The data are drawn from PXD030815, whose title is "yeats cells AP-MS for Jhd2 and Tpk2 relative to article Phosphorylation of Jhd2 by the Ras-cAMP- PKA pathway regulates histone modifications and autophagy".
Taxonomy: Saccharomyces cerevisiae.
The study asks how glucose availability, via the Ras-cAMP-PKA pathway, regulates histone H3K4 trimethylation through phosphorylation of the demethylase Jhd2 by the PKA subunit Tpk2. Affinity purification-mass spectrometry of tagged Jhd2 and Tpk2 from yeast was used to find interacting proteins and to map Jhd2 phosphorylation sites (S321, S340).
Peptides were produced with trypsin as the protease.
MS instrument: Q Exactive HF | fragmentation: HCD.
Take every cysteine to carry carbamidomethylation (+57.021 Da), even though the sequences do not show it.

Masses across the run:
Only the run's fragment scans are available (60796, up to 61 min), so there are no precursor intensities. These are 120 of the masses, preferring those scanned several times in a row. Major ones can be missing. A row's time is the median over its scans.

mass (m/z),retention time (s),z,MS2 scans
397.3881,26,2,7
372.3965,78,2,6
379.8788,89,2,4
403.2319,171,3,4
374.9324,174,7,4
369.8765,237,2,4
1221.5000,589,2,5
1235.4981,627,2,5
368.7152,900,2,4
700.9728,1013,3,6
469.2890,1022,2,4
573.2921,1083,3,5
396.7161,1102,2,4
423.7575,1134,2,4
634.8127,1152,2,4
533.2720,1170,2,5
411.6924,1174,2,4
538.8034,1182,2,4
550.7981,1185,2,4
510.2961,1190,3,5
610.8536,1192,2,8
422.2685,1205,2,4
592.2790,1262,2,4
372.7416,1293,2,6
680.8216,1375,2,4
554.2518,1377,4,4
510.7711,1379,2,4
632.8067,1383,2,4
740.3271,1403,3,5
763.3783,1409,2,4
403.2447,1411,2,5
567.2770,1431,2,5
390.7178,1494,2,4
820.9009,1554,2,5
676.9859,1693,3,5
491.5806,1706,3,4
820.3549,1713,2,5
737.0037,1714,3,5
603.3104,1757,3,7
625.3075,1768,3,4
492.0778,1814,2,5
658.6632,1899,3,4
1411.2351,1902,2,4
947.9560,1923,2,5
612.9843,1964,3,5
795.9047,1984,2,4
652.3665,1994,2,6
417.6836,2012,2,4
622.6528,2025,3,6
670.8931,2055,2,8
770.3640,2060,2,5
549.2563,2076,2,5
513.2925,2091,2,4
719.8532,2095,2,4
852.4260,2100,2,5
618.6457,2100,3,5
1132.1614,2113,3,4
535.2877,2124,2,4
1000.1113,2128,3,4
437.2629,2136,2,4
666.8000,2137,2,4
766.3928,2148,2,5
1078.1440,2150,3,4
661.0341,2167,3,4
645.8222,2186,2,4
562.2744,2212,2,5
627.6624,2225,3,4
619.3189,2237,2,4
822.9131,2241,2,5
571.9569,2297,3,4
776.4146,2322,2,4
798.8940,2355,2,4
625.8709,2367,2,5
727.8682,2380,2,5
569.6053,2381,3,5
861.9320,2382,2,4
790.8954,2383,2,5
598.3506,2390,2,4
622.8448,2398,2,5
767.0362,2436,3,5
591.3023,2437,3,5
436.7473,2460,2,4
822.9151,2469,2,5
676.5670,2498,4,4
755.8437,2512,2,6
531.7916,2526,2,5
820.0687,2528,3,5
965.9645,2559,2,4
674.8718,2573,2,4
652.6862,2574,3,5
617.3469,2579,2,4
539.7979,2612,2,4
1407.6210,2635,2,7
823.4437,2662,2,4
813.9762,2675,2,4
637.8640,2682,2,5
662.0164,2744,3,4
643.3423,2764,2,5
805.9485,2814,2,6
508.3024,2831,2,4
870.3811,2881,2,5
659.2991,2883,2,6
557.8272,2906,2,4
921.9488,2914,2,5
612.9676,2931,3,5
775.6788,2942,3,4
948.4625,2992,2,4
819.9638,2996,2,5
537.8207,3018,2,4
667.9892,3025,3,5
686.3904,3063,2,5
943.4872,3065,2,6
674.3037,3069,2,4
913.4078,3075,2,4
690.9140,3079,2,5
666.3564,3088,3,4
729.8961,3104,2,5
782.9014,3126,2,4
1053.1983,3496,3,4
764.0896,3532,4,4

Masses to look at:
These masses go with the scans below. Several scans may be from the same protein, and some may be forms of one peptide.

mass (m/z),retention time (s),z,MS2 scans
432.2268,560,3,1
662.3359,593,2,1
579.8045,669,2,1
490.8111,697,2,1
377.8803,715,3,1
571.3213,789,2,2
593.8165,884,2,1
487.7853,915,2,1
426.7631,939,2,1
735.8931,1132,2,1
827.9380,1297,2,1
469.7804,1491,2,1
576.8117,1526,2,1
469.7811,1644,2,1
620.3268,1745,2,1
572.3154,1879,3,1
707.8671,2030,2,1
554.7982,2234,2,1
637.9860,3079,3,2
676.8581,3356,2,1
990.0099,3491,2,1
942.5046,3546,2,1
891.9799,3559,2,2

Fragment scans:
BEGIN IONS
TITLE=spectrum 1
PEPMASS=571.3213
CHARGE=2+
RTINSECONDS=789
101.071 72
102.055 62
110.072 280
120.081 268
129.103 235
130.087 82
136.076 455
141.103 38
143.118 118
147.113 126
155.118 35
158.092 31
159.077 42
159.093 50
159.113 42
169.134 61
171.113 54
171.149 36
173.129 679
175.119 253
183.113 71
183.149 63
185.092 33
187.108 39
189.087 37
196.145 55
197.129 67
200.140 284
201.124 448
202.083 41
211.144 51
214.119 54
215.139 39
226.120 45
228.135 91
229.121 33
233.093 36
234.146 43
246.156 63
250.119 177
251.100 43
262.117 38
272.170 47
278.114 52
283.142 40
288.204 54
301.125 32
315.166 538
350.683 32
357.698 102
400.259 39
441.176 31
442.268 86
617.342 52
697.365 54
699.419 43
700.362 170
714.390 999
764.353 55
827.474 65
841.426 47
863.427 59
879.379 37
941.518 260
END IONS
What it could be:
- TVNIPANSVAR [99%]
Annotation: 143.12 internal VA-CO; 158.09 y1-NH3+; 159.11 internal SV-CO; 171.11 internal VA; 173.13 a2+; 175.12 y1+; 183.11 b2-H2O+; 183.15 internal IP-CO; 187.11 internal SV; 200.14 internal NI-CO; 201.12 b2+; 202.08 internal NS; 211.14 internal IP; 214.12 internal VN; 228.14 internal NI; 246.16 y2+; 283.14 internal PAN; 315.17 b3+; 357.70 y7++; 617.34 y6+; 697.37 y7-NH3+; 714.39 y7+; 827.47 y8+; 941.52 y9+

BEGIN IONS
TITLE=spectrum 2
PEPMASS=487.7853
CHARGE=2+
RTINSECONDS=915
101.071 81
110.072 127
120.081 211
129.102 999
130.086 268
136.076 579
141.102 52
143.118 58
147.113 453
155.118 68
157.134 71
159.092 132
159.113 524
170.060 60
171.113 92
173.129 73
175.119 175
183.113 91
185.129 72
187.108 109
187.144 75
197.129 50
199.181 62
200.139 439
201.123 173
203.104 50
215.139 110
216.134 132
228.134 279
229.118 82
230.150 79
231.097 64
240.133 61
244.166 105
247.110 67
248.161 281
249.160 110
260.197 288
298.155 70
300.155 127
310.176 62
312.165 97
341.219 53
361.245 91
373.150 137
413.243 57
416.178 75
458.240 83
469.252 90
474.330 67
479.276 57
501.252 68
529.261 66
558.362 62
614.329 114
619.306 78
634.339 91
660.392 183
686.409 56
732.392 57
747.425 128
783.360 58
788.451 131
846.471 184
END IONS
What it could be:
- KWADIITK [99%]
Annotation: 129.10 y1-H2O+; 130.09 y1-NH3+; 147.11 y1+; 159.09 W immonium; 230.15 y2-H2O+; 248.16 y2+; 298.16 b2-NH3+; 300.16 internal ADI; 361.25 y3+; 373.15 internal WAD; 413.24 internal ADII; 474.33 y4+; 479.28 p-NH3++; 614.33 b5+; 660.39 y6+; 846.47 y7+

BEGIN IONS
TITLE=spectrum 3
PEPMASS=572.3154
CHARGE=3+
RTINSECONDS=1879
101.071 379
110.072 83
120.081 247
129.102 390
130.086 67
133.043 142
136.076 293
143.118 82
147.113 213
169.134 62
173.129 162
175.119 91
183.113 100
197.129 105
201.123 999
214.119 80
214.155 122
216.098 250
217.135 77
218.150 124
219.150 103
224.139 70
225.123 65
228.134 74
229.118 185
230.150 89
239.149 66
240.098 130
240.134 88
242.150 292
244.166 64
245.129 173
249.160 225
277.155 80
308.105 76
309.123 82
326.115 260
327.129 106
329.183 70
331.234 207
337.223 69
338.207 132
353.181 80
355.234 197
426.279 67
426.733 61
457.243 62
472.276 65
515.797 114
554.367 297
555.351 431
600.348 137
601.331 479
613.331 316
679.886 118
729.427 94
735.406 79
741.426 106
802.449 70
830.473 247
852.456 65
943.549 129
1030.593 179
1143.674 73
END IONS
What it could be:
- DLQSQLSITKPELSR [99%]
Annotation: 101.07 Q immonium; 175.12 y1+; 201.12 a2+; 229.12 b2+; 329.18 a3+; 457.24 internal LQSQ; 515.80 y9++; 601.33 y5+; 679.89 y12++; 729.43 y6+; 735.41 y13-NH3++; 830.47 y7+; 943.55 y8+; 1030.59 y9+; 1143.67 y10+

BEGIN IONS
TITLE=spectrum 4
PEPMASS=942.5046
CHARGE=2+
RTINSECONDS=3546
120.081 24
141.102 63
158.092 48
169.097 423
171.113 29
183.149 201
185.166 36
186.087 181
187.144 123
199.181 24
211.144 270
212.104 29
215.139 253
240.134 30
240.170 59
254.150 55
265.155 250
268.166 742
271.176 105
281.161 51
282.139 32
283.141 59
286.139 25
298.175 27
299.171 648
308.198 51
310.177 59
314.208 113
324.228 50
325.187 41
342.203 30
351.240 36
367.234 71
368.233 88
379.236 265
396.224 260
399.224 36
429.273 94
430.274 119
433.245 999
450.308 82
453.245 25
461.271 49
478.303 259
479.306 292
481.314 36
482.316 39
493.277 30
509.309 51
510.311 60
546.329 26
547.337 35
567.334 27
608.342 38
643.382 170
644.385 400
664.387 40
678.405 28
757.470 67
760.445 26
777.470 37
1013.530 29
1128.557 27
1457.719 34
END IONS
What it could be:
- TLVITDLDYELFGGSIK [65%]
Annotation: 120.08 F immonium; 187.14 a2+; 215.14 b2+; 314.21 b3+; 461.27 y5+; 608.34 y6+; 1013.53 y9+; 1128.56 y10+; 1457.72 y13+

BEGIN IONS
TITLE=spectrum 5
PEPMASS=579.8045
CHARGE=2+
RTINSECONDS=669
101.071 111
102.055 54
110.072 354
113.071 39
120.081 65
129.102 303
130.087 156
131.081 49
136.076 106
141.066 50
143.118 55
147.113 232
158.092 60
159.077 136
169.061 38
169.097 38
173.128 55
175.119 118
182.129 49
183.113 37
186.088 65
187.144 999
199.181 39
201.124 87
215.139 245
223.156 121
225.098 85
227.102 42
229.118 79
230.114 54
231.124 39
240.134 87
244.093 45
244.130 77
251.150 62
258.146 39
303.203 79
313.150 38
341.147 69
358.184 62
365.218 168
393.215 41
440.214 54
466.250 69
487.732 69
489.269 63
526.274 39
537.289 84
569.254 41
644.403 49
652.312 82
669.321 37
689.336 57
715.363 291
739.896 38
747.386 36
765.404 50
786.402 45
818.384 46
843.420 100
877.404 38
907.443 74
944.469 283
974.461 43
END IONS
What it could be:
- TITGAPENVEK [99%]
Annotation: 102.06 E immonium; 129.10 y1-H2O+; 130.09 y1-NH3+; 147.11 y1+; 187.14 a2+; 215.14 b2+; 230.11 internal TGA; 258.15 y2-H2O+; 341.15 internal PEN; 358.18 y6++; 440.21 internal PENV; 489.27 y4+; 569.25 internal PENVE; 715.36 y6+; 786.40 y7+; 843.42 y8+; 944.47 y9+

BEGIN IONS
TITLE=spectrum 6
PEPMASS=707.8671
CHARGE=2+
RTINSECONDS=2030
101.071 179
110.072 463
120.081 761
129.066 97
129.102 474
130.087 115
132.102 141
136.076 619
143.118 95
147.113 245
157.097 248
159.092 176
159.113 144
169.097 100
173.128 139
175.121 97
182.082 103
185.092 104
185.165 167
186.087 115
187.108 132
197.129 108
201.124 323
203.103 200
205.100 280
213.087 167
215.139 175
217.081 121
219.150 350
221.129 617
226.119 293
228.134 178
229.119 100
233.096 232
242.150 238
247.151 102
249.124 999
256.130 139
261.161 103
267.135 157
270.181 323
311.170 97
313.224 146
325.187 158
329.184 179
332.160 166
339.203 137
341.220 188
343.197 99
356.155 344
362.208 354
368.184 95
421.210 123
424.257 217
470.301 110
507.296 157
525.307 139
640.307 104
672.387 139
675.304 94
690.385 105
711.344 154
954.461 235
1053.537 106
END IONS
What it could be:
- TFLVSGVAANVHEA [70%]
Annotation: 110.07 H immonium; 120.08 F immonium; 221.13 a2+; 228.13 internal GVA; 242.15 internal VAA; 249.12 b2+; 343.20 internal VSGV; 356.16 y3+; 362.21 b3+; 640.31 y6+; 711.34 y7+; 954.46 y10+; 1053.54 y11+

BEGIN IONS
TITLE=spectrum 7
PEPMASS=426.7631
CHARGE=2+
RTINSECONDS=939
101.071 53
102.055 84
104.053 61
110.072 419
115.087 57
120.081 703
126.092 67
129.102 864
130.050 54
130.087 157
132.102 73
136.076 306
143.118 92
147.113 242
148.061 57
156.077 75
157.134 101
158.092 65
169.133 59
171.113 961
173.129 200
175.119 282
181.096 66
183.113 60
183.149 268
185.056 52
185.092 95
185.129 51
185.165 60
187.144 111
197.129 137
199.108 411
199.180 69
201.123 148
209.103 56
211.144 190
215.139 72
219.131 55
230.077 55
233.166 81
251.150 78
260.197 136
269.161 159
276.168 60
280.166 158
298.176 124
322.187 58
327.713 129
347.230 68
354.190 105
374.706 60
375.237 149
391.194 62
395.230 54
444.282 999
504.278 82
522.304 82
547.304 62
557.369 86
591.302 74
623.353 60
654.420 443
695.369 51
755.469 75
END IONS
What it could be:
- PTPLPSLK [99%]
Annotation: 129.10 y1-H2O+; 130.09 y1-NH3+; 147.11 y1+; 171.11 a2+; 181.10 b2-H2O+; 199.11 b2+; 260.20 y2+; 280.17 internal LPS-H2O; 298.18 internal LPS; 327.71 y6++; 347.23 y3+; 395.23 internal PLPS; 444.28 y4+; 557.37 y5+; 654.42 y6+; 755.47 y7+

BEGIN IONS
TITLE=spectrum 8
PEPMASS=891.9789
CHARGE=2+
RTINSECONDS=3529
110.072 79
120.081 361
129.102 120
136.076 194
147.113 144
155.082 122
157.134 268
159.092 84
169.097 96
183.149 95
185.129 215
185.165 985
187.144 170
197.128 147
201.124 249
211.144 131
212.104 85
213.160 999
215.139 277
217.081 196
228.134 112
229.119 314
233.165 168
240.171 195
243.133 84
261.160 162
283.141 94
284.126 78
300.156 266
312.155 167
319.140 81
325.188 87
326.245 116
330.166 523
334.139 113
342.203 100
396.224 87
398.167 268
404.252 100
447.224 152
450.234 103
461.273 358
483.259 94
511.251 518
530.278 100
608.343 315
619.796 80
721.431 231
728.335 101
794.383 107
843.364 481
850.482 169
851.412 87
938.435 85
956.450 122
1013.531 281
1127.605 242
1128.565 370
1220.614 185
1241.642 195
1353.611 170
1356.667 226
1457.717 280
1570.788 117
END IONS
What it could be:
- LVITDLDYELFGGSIK [99%]
Annotation: 120.08 F immonium; 129.10 y1-H2O+; 136.08 Y immonium; 147.11 y1+; 185.17 a2+; 187.14 internal IT-CO; 197.13 internal IT-H2O; 201.12 internal SI; 213.16 b2+; 215.14 internal IT; 217.08 internal TD; 229.12 internal DL; 233.17 internal LF-CO; 243.13 internal EL; 261.16 internal LF; 312.16 internal ITD-H2O; 326.25 b3+; 330.17 internal ITD; 404.25 y4+; 447.22 internal ELFG; 461.27 y5+; 608.34 y6+; 721.43 y7+; 1013.53 y9+; 1128.57 y10+; 1241.64 y11+; 1356.67 y12+; 1457.72 y13+; 1570.79 y14+

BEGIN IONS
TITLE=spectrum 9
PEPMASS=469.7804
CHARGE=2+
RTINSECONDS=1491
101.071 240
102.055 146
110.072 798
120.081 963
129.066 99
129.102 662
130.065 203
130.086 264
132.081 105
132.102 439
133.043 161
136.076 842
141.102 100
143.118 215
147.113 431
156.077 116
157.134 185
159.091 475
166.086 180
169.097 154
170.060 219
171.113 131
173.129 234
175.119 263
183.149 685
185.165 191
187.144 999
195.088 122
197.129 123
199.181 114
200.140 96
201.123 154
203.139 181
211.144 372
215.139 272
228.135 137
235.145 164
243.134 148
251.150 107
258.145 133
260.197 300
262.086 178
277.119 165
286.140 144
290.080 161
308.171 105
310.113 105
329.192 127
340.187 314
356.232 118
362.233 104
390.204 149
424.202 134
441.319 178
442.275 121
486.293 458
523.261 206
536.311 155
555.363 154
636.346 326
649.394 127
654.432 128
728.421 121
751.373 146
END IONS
What it could be:
- PIEIPLEK [95%]
Annotation: 102.06 E immonium; 129.10 y1-H2O+; 130.09 y1-NH3+; 147.11 y1+; 183.15 a2+; 211.14 b2+; 258.15 y2-H2O+; 340.19 b3+; 486.29 y4+; 728.42 y6+

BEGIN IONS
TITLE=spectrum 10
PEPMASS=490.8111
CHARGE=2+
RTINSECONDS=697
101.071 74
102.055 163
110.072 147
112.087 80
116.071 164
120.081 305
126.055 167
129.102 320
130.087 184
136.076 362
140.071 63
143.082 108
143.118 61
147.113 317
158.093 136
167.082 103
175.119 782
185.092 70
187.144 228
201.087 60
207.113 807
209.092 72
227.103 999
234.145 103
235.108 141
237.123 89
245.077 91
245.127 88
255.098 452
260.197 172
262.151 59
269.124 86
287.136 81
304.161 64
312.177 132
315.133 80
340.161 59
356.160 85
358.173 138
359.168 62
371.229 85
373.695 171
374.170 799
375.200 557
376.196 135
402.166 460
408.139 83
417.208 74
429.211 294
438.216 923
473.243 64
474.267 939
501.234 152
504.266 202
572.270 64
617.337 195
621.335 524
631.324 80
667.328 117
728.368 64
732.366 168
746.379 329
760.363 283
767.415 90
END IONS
What it could be:
- KPTPLPSLK [90%]
Annotation: 129.10 y1-H2O+; 130.09 y1-NH3+; 147.11 y1+; 260.20 y2+

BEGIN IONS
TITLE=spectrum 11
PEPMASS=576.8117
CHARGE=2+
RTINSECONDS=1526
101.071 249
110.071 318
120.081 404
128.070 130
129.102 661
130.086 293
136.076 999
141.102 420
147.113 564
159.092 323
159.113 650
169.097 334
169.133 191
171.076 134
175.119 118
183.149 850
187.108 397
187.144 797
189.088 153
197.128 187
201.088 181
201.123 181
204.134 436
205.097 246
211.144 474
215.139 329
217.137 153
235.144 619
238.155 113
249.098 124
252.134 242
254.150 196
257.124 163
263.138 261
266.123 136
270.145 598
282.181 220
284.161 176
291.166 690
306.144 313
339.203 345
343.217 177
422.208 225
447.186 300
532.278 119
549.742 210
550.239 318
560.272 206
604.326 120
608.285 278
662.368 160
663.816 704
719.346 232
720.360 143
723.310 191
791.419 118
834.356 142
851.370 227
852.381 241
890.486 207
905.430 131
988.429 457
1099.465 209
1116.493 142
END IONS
What it could be:
- YVVESLDISK [75%]
Annotation: 129.10 y1-H2O+; 130.09 y1-NH3+; 136.08 Y immonium; 147.11 y1+; 235.14 a2+; 263.14 b2+; 560.27 b5-H2O+; 662.37 y6+; 791.42 y7+; 890.49 y8+

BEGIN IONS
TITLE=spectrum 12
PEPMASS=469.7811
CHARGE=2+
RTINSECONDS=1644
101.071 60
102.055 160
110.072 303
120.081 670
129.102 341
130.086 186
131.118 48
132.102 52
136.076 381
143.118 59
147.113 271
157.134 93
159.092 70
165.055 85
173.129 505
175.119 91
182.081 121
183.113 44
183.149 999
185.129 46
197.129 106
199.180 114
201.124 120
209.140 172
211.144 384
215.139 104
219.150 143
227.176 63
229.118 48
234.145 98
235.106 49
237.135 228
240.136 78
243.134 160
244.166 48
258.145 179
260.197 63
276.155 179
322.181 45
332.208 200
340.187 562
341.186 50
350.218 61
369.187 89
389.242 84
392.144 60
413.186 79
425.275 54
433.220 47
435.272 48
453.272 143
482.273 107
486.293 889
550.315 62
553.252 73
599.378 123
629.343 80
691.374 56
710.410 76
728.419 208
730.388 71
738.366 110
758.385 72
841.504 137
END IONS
The same precursor as scan 9, but 3 min later. The peaks in common include scan 9's b2+, b3+, y1+, y4+ and y6+.
What it could be:
- PIEIPLEK [99%]
Annotation: 102.06 E immonium; 129.10 y1-H2O+; 130.09 y1-NH3+; 147.11 y1+; 183.15 a2+; 211.14 b2+; 215.14 internal IE-CO; 243.13 internal IE; 258.15 y2-H2O+; 276.16 y2+; 340.19 b3+; 389.24 y3+; 425.28 a4+; 453.27 b4+; 486.29 y4+; 599.38 y5+; 710.41 y6-H2O+; 728.42 y6+; 841.50 y7+

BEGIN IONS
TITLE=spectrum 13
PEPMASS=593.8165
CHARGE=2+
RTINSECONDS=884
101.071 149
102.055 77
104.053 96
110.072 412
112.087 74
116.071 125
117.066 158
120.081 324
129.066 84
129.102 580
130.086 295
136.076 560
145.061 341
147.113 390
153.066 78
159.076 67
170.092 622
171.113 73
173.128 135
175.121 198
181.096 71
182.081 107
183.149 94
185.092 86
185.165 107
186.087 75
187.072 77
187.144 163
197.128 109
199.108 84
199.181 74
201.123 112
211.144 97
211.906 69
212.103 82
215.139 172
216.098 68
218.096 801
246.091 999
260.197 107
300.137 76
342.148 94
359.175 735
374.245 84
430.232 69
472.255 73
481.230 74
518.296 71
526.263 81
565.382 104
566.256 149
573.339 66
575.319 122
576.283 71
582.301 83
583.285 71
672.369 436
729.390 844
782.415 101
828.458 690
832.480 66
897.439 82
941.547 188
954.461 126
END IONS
What it could be:
- NMIVGPGGSNIK [99%]
Annotation: 104.05 M immonium; 117.07 internal GS-CO; 129.10 y1-H2O+; 130.09 y1-NH3+; 145.06 internal GS; 147.11 y1+; 212.10 internal GPG; 218.10 a2+; 246.09 b2+; 260.20 y2+; 342.15 b3-NH3+; 359.18 b3+; 518.30 y5+; 526.26 internal PGGSNI; 575.32 y6+; 672.37 y7+; 729.39 y8+; 828.46 y9+; 941.55 y10+

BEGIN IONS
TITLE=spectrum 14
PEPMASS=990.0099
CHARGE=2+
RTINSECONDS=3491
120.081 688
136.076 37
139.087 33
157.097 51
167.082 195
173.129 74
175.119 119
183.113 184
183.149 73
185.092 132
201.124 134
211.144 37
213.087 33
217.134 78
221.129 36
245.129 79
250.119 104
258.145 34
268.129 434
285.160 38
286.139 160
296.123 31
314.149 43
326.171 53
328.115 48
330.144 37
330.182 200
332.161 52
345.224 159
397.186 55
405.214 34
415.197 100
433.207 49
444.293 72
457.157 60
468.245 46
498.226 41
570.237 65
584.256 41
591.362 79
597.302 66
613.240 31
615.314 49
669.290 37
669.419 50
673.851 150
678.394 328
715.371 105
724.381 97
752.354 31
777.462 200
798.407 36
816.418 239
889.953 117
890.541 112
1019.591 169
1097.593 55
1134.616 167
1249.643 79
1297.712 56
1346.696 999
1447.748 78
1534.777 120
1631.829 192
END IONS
What it could be:
- VTFPSTPDDELVSFVGLR [99%]
Annotation: 120.08 F immonium; 157.10 internal VG; 167.08 internal PS-H2O; 173.13 a2+; 175.12 y1+; 183.11 b2-H2O+; 185.09 internal PS; 201.12 b2+; 213.09 internal PD; 217.13 internal FP-CO; 245.13 internal FP; 268.13 internal PST-H2O; 286.14 internal PST; 314.15 internal FPS-H2O; 328.12 internal PDD; 330.18 b3-H2O+; 332.16 internal FPS; 345.22 y3+; 433.21 internal TFPS; 444.29 y4+; 457.16 internal PDDE; 570.24 internal PDDEL; 591.36 y5+; 615.31 b6-H2O+; 673.85 y12++; 678.39 y6+; 715.37 y13-H2O++; 724.38 y13++; 777.46 y7+; 816.42 y15++; 889.95 y16++; 890.54 y8+; 1019.59 y9+; 1134.62 y10+; 1249.64 y11+; 1346.70 y12+; 1447.75 y13+; 1534.78 y14+; 1631.83 y15+

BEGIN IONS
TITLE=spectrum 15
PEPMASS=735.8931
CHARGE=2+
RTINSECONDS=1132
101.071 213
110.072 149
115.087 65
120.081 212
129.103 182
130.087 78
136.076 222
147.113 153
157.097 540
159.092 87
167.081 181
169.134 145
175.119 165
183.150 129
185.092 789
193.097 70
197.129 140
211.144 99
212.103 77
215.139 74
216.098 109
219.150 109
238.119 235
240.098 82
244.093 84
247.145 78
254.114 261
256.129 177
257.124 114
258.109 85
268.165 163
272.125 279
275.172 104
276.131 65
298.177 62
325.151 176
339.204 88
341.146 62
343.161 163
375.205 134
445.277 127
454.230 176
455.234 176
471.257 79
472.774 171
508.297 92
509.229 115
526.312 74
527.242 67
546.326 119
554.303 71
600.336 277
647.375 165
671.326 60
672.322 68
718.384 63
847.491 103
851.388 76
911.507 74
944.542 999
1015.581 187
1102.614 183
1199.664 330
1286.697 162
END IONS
What it could be:
- SPSPSAPSLTTGLGAK [99%]
Annotation: 129.10 y1-H2O+; 130.09 y1-NH3+; 147.11 y1+; 157.10 a2+; 167.08 b2-H2O+; 185.09 b2+; 197.13 internal LT-H2O; 215.14 internal LT; 238.12 internal PSA-H2O; 254.11 b3-H2O+; 256.13 internal PSA; 272.13 b3+; 275.17 y3+; 298.18 internal PSL; 343.16 internal SPSA; 445.28 y5+; 472.77 y10++; 508.30 y11++; 527.24 b6+; 546.33 y6+; 600.34 y13++; 647.38 y7+; 847.49 y9+; 944.54 y10+; 1015.58 y11+; 1102.61 y12+; 1199.66 y13+; 1286.70 y14+

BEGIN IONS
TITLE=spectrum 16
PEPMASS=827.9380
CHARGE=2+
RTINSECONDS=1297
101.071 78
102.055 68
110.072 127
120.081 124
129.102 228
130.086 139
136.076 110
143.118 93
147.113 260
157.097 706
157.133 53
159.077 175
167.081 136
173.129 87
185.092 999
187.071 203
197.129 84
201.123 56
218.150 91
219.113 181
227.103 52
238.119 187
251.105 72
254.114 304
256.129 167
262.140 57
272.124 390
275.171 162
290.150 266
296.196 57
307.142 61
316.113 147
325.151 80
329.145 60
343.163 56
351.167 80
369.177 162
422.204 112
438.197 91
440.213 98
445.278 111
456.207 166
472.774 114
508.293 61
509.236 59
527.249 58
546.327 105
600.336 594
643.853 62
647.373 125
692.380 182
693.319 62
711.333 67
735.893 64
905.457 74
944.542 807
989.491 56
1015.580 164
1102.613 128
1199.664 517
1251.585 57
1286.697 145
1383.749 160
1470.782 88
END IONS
Compared with scan 15, the neutral mass is about 184.09 Da heavier. Recurring here: scan 15's y10+, y10++, y11+, y11++, y12+, y13+, y13++ and y14+. Shifted by that mass: that scan's b6+ to 711.33 (b8+ here).
What it could be:
- SPSPSPSAPSLTTGLGAK [99%]
Annotation: 129.10 y1-H2O+; 130.09 y1-NH3+; 147.11 y1+; 157.10 a2+; 159.08 internal SA; 167.08 b2-H2O+; 185.09 b2+; 201.12 y2-NH3+; 218.15 y2+; 238.12 internal PSA-H2O; 254.11 b3-H2O+; 256.13 internal PSA; 272.12 b3+; 275.17 y3+; 343.16 internal SPSA; 351.17 b4-H2O+; 369.18 b4+; 438.20 b5-H2O+; 440.21 internal PSPSA; 445.28 y5+; 456.21 b5+; 472.77 y10++; 508.29 y11++; 546.33 y6+; 600.34 y13++; 643.85 y14++; 647.37 y7+; 692.38 y15++; 693.32 b8-H2O+; 711.33 b8+; 735.89 y16++; 944.54 y10+; 1015.58 y11+; 1102.61 y12+; 1199.66 y13+; 1286.70 y14+; 1383.75 y15+; 1470.78 y16+

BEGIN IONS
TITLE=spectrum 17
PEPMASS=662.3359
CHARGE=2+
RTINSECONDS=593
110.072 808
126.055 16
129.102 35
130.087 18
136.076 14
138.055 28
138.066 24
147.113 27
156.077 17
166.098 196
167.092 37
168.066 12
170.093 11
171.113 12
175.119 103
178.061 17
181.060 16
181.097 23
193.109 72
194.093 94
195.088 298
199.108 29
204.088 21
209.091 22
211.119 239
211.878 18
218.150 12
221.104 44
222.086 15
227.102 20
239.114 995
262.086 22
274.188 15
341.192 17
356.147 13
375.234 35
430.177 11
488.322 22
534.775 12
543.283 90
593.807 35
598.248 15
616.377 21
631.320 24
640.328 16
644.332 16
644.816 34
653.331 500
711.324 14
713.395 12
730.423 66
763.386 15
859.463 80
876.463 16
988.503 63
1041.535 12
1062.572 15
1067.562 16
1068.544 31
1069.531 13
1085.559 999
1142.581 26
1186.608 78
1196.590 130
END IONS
What it could be:
- HTPEENQLTVR [99%]
Annotation: 110.07 H immonium; 171.11 internal TP-CO; 175.12 y1+; 181.10 internal TP-H2O; 199.11 internal TP; 209.09 internal PE-H2O; 211.12 a2+; 221.10 b2-H2O+; 227.10 internal PE; 239.11 b2+; 274.19 y2+; 356.15 internal PEE; 375.23 y3+; 488.32 y4+; 534.78 y9-NH3++; 543.28 y9++; 593.81 y10++; 598.25 internal PEENQ; 616.38 y5+; 653.33 p-H2O++; 713.40 y6-NH3+; 730.42 y6+; 859.46 y7+; 988.50 y8+; 1085.56 y9+; 1186.61 y10+

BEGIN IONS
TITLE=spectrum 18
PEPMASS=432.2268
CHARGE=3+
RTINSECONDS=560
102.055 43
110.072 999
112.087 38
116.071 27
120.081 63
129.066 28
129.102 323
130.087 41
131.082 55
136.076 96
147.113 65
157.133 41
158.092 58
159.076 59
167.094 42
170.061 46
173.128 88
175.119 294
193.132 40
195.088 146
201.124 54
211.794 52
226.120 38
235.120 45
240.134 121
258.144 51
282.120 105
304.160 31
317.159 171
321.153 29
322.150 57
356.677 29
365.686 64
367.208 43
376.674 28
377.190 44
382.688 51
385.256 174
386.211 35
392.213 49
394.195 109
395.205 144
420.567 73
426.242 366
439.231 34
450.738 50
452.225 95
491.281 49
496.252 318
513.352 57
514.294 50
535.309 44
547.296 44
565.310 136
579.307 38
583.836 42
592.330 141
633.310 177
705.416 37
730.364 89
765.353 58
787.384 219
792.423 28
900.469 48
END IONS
What it could be:
- HGSLIGPHGTYR [99%]
Annotation: 110.07 H immonium; 112.09 R-NH3 immonium; 131.08 internal GT-CO; 136.08 Y immonium; 158.09 y1-NH3+; 159.08 internal GT; 167.09 a2+; 173.13 internal SL-CO; 175.12 y1+; 195.09 b2+; 201.12 internal SL; 235.12 internal PH; 240.13 internal GSL-H2O; 258.14 internal GSL; 282.12 b3+; 317.16 y5++; 321.15 y2-NH3+; 356.68 y6-H2O++; 365.69 y6++; 367.21 a4+; 377.19 b4-H2O+; 394.20 y7++; 395.21 b4+; 439.23 y3+; 450.74 y8++; 496.25 y4+; 547.30 b6-H2O+; 565.31 b6+; 579.31 y11++; 633.31 y5+; 730.36 y6+; 787.38 y7+; 900.47 y8+

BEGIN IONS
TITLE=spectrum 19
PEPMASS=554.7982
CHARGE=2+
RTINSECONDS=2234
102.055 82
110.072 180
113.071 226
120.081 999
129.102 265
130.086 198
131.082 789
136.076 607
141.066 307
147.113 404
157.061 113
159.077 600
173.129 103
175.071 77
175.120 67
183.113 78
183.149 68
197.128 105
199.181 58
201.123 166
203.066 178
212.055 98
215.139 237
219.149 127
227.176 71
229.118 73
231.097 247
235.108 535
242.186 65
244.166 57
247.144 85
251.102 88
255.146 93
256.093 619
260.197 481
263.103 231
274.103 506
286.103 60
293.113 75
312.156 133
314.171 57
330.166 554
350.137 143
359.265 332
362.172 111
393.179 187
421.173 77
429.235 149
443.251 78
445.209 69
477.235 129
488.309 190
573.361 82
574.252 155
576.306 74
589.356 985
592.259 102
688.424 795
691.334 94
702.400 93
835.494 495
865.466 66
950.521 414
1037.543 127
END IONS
What it could be:
- ASDFVTEVLK [99%]
Annotation: 102.06 E immonium; 120.08 F immonium; 129.10 y1-H2O+; 130.09 y1-NH3+; 131.08 a2+; 141.07 b2-H2O+; 147.11 y1+; 159.08 b2+; 173.13 internal VT-CO; 175.07 internal SD-CO; 183.11 internal VT-H2O; 201.12 internal VT; 203.07 internal SD; 219.15 internal FV-CO; 229.12 internal EV; 231.10 internal TE; 235.11 internal DF-CO; 242.19 y2-H2O+; 247.14 internal FV; 256.09 b3-H2O+; 260.20 y2+; 263.10 internal DF; 274.10 b3+; 312.16 internal VTE-H2O; 330.17 internal VTE; 350.14 internal SDF; 359.27 y3+; 362.17 internal DFV; 393.18 a4+; 421.17 b4+; 429.24 internal VTEV; 443.25 internal TEVL; 477.24 internal FVTE; 488.31 y4+; 589.36 y5+; 688.42 y6+; 835.49 y7+; 950.52 y8+; 1037.54 y9+

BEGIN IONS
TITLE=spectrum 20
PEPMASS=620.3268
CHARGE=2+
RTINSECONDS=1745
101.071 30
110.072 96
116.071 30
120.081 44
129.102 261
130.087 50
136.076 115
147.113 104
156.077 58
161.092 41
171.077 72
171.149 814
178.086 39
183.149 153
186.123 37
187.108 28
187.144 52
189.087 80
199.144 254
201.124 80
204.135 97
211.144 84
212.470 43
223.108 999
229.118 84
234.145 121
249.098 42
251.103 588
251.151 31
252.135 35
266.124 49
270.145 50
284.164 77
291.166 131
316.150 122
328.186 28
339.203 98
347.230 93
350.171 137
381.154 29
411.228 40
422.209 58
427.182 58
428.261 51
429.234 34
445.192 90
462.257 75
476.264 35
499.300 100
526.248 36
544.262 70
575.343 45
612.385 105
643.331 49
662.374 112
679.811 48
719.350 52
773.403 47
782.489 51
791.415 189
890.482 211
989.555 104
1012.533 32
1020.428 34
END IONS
What it could be:
- SYVVESLDISK [99%]
Annotation: 129.10 y1-H2O+; 130.09 y1-NH3+; 136.08 Y immonium; 147.11 y1+; 171.15 internal VV-CO; 199.14 internal VV; 201.12 internal SL; 223.11 a2+; 229.12 internal VE; 234.15 y2+; 251.10 b2+; 316.15 internal VES; 328.19 internal VVE; 347.23 y3+; 350.17 b3+; 429.23 internal VESL; 445.19 internal ESLD; 462.26 y4+; 575.34 y5+; 662.37 y6+; 773.40 y7-H2O+; 791.42 y7+; 890.48 y8+; 989.56 y9+

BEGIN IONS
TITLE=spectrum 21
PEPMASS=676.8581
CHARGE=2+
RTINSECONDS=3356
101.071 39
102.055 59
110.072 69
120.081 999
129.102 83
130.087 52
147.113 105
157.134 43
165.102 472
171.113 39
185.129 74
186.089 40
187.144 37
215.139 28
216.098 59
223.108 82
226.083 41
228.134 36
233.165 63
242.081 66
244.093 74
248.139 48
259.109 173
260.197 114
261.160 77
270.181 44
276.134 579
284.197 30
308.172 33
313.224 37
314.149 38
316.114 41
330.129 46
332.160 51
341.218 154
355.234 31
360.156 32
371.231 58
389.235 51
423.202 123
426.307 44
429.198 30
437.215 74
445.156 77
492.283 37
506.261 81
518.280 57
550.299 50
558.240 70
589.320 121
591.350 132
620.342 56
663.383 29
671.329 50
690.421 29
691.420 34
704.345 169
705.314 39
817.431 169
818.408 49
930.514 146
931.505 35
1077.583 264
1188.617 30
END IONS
What it could be:
- FQFLIDAEELK [99%]
Annotation: 101.07 Q immonium; 102.06 E immonium; 120.08 F immonium; 129.10 y1-H2O+; 130.09 y1-NH3+; 147.11 y1+; 233.17 internal FL-CO; 248.14 a2+; 259.11 b2-NH3+; 260.20 y2+; 261.16 internal FL; 276.13 b2+; 316.11 internal DAE; 330.13 internal AEE; 371.23 y3-H2O+; 389.24 y3+; 423.20 b3+; 429.20 internal IDAE; 445.16 internal DAEE; 518.28 y4+; 589.32 y5+; 704.35 y6+; 817.43 y7+; 818.41 b7-NH3+; 930.51 y8+; 1077.58 y9+

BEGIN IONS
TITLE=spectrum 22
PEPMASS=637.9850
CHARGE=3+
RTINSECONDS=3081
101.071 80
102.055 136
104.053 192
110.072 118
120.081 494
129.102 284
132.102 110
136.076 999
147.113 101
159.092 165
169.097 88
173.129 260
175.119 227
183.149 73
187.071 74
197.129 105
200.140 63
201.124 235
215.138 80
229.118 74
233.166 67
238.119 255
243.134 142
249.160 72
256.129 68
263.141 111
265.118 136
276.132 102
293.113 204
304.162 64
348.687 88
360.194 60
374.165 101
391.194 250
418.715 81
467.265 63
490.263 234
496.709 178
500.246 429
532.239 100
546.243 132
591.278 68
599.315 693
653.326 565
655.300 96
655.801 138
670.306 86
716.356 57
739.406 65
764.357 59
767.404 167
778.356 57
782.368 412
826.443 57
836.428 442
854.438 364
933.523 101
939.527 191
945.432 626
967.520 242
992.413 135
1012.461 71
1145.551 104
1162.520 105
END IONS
What it could be:
- REVDVPASIYEYVSER [99%]
Annotation: 102.06 E immonium; 136.08 Y immonium; 169.10 internal PA; 173.13 internal SI-CO; 175.12 y1+; 197.13 internal VP; 201.12 internal SI; 229.12 internal EV; 238.12 internal PAS-H2O; 256.13 internal PAS; 263.14 internal YV; 265.12 internal YE-CO; 293.11 internal YE; 304.16 y2+; 348.69 b6++; 374.17 y3-NH3+; 391.19 y3+; 418.72 b8-H2O++; 490.26 y4+; 500.25 b4+; 599.32 b5+; 653.33 y5+; 739.41 a7+; 767.40 b7+; 782.37 y6+; 826.44 a8+; 836.43 b8-H2O+; 854.44 b8+; 939.53 a9+; 945.43 y7+; 967.52 b9+; 1145.55 y9+

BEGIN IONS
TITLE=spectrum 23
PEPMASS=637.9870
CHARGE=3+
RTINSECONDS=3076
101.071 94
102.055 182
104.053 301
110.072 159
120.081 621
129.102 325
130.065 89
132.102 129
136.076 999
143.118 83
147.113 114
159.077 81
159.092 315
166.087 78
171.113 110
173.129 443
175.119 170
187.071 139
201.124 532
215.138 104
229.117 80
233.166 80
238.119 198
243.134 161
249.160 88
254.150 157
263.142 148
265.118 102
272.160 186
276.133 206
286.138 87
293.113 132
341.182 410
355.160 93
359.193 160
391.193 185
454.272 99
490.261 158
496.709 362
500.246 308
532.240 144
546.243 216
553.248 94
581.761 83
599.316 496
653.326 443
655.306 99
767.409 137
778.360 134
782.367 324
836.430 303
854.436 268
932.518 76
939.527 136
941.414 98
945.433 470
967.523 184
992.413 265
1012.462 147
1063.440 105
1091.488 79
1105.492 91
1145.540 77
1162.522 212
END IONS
Same precursor as scan 22 and at about the same time. Shared peaks include that scan's b9+, y1+, y3+, y4+, y5+, y6+, y7+ and y9+.
What it could be:
- REVDVPASIYEYVSER [99%]
Annotation: 102.06 E immonium; 136.08 Y immonium; 175.12 y1+; 254.15 internal ASI-H2O; 272.16 internal ASI; 391.19 y3+; 490.26 y4+; 500.25 b4+; 599.32 b5+; 653.33 y5+; 767.41 b7+; 782.37 y6+; 836.43 b8-H2O+; 854.44 b8+; 939.53 a9+; 945.43 y7+; 967.52 b9+; 1145.54 y9+

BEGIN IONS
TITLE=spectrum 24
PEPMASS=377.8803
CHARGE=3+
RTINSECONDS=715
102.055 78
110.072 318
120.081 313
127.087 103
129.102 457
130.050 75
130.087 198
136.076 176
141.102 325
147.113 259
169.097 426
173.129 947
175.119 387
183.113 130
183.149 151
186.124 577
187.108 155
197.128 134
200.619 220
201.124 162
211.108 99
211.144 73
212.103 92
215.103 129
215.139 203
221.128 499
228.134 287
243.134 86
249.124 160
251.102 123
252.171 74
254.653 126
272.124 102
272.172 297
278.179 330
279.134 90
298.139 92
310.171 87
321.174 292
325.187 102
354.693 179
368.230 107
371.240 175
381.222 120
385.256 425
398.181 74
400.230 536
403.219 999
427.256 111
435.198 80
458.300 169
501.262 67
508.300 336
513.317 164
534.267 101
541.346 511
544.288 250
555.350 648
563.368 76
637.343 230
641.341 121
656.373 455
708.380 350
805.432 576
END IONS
What it could be:
- INVPAEHVPR [99%]
Annotation: 102.06 E immonium; 110.07 H immonium; 175.12 y1+; 186.12 y3++; 211.11 b2-NH3+; 228.13 b2+; 254.65 y4++; 272.17 y2+; 298.14 internal PAE; 354.69 y6++; 371.24 y3+; 403.22 y7++; 435.20 internal PAEH; 501.26 y9-NH3++; 508.30 y4+; 534.27 internal PAEHV; 637.34 y5+; 708.38 y6+; 805.43 y7+

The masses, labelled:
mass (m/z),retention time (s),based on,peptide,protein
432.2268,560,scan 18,HGSLIGPHGTYR,SCP160
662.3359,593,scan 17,HTPEENQLTVR,SCP160
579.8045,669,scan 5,TITGAPENVEK,SCP160
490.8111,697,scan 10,KPTPLPSLK,SCP160
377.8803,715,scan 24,INVPAEHVPR,SCP160
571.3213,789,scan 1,TVNIPANSVAR,SCP160
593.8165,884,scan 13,NMIVGPGGSNIK,SCP160
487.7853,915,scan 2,KWADIITK,SCP160
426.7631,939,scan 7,PTPLPSLK,SCP160
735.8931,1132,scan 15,SPSPSAPSLTTGLGAK,SCP160
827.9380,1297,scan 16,SPSPSPSAPSLTTGLGAK,SCP160
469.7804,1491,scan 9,PIEIPLEK,SCP160
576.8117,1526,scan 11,YVVESLDISK (uncertain),"SCP160, if the peptide is right"
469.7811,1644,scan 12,PIEIPLEK,SCP160
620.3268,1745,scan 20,SYVVESLDISK,SCP160
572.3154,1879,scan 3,DLQSQLSITKPELSR,SCP160
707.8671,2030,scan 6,TFLVSGVAANVHEA (uncertain),"SCP160, if the peptide is right"
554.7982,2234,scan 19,ASDFVTEVLK,SCP160
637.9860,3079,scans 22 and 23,REVDVPASIYEYVSER,SCP160
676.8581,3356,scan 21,FQFLIDAEELK,SCP160
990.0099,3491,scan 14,VTFPSTPDDELVSFVGLR,SCP160
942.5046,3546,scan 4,TLVITDLDYELFGGSIK (uncertain),"SCP160, if the peptide is right"
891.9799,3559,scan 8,LVITDLDYELFGGSIK,SCP160

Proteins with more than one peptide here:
- Scans 1, 2, 3, 5, 7, 8, 9, 10, 12, 13, 14, 15, 16, 17, 18, 19, 20, 21, 22, 23 and 24: 19 peptides of Protein SCP160 (SCP160, P06105). These scans cover residues 48-56, 85-102, 116-130, 338-348, 355-372, 388-398, 480-495, 601-611, 638-648, 708-715, 724-735, 787-796, 858-867, 986-996, 1012-1027, 1058-1065 and 1166-1177 of its 1222 residues. Scans 4, 6 and 11 may belong here too.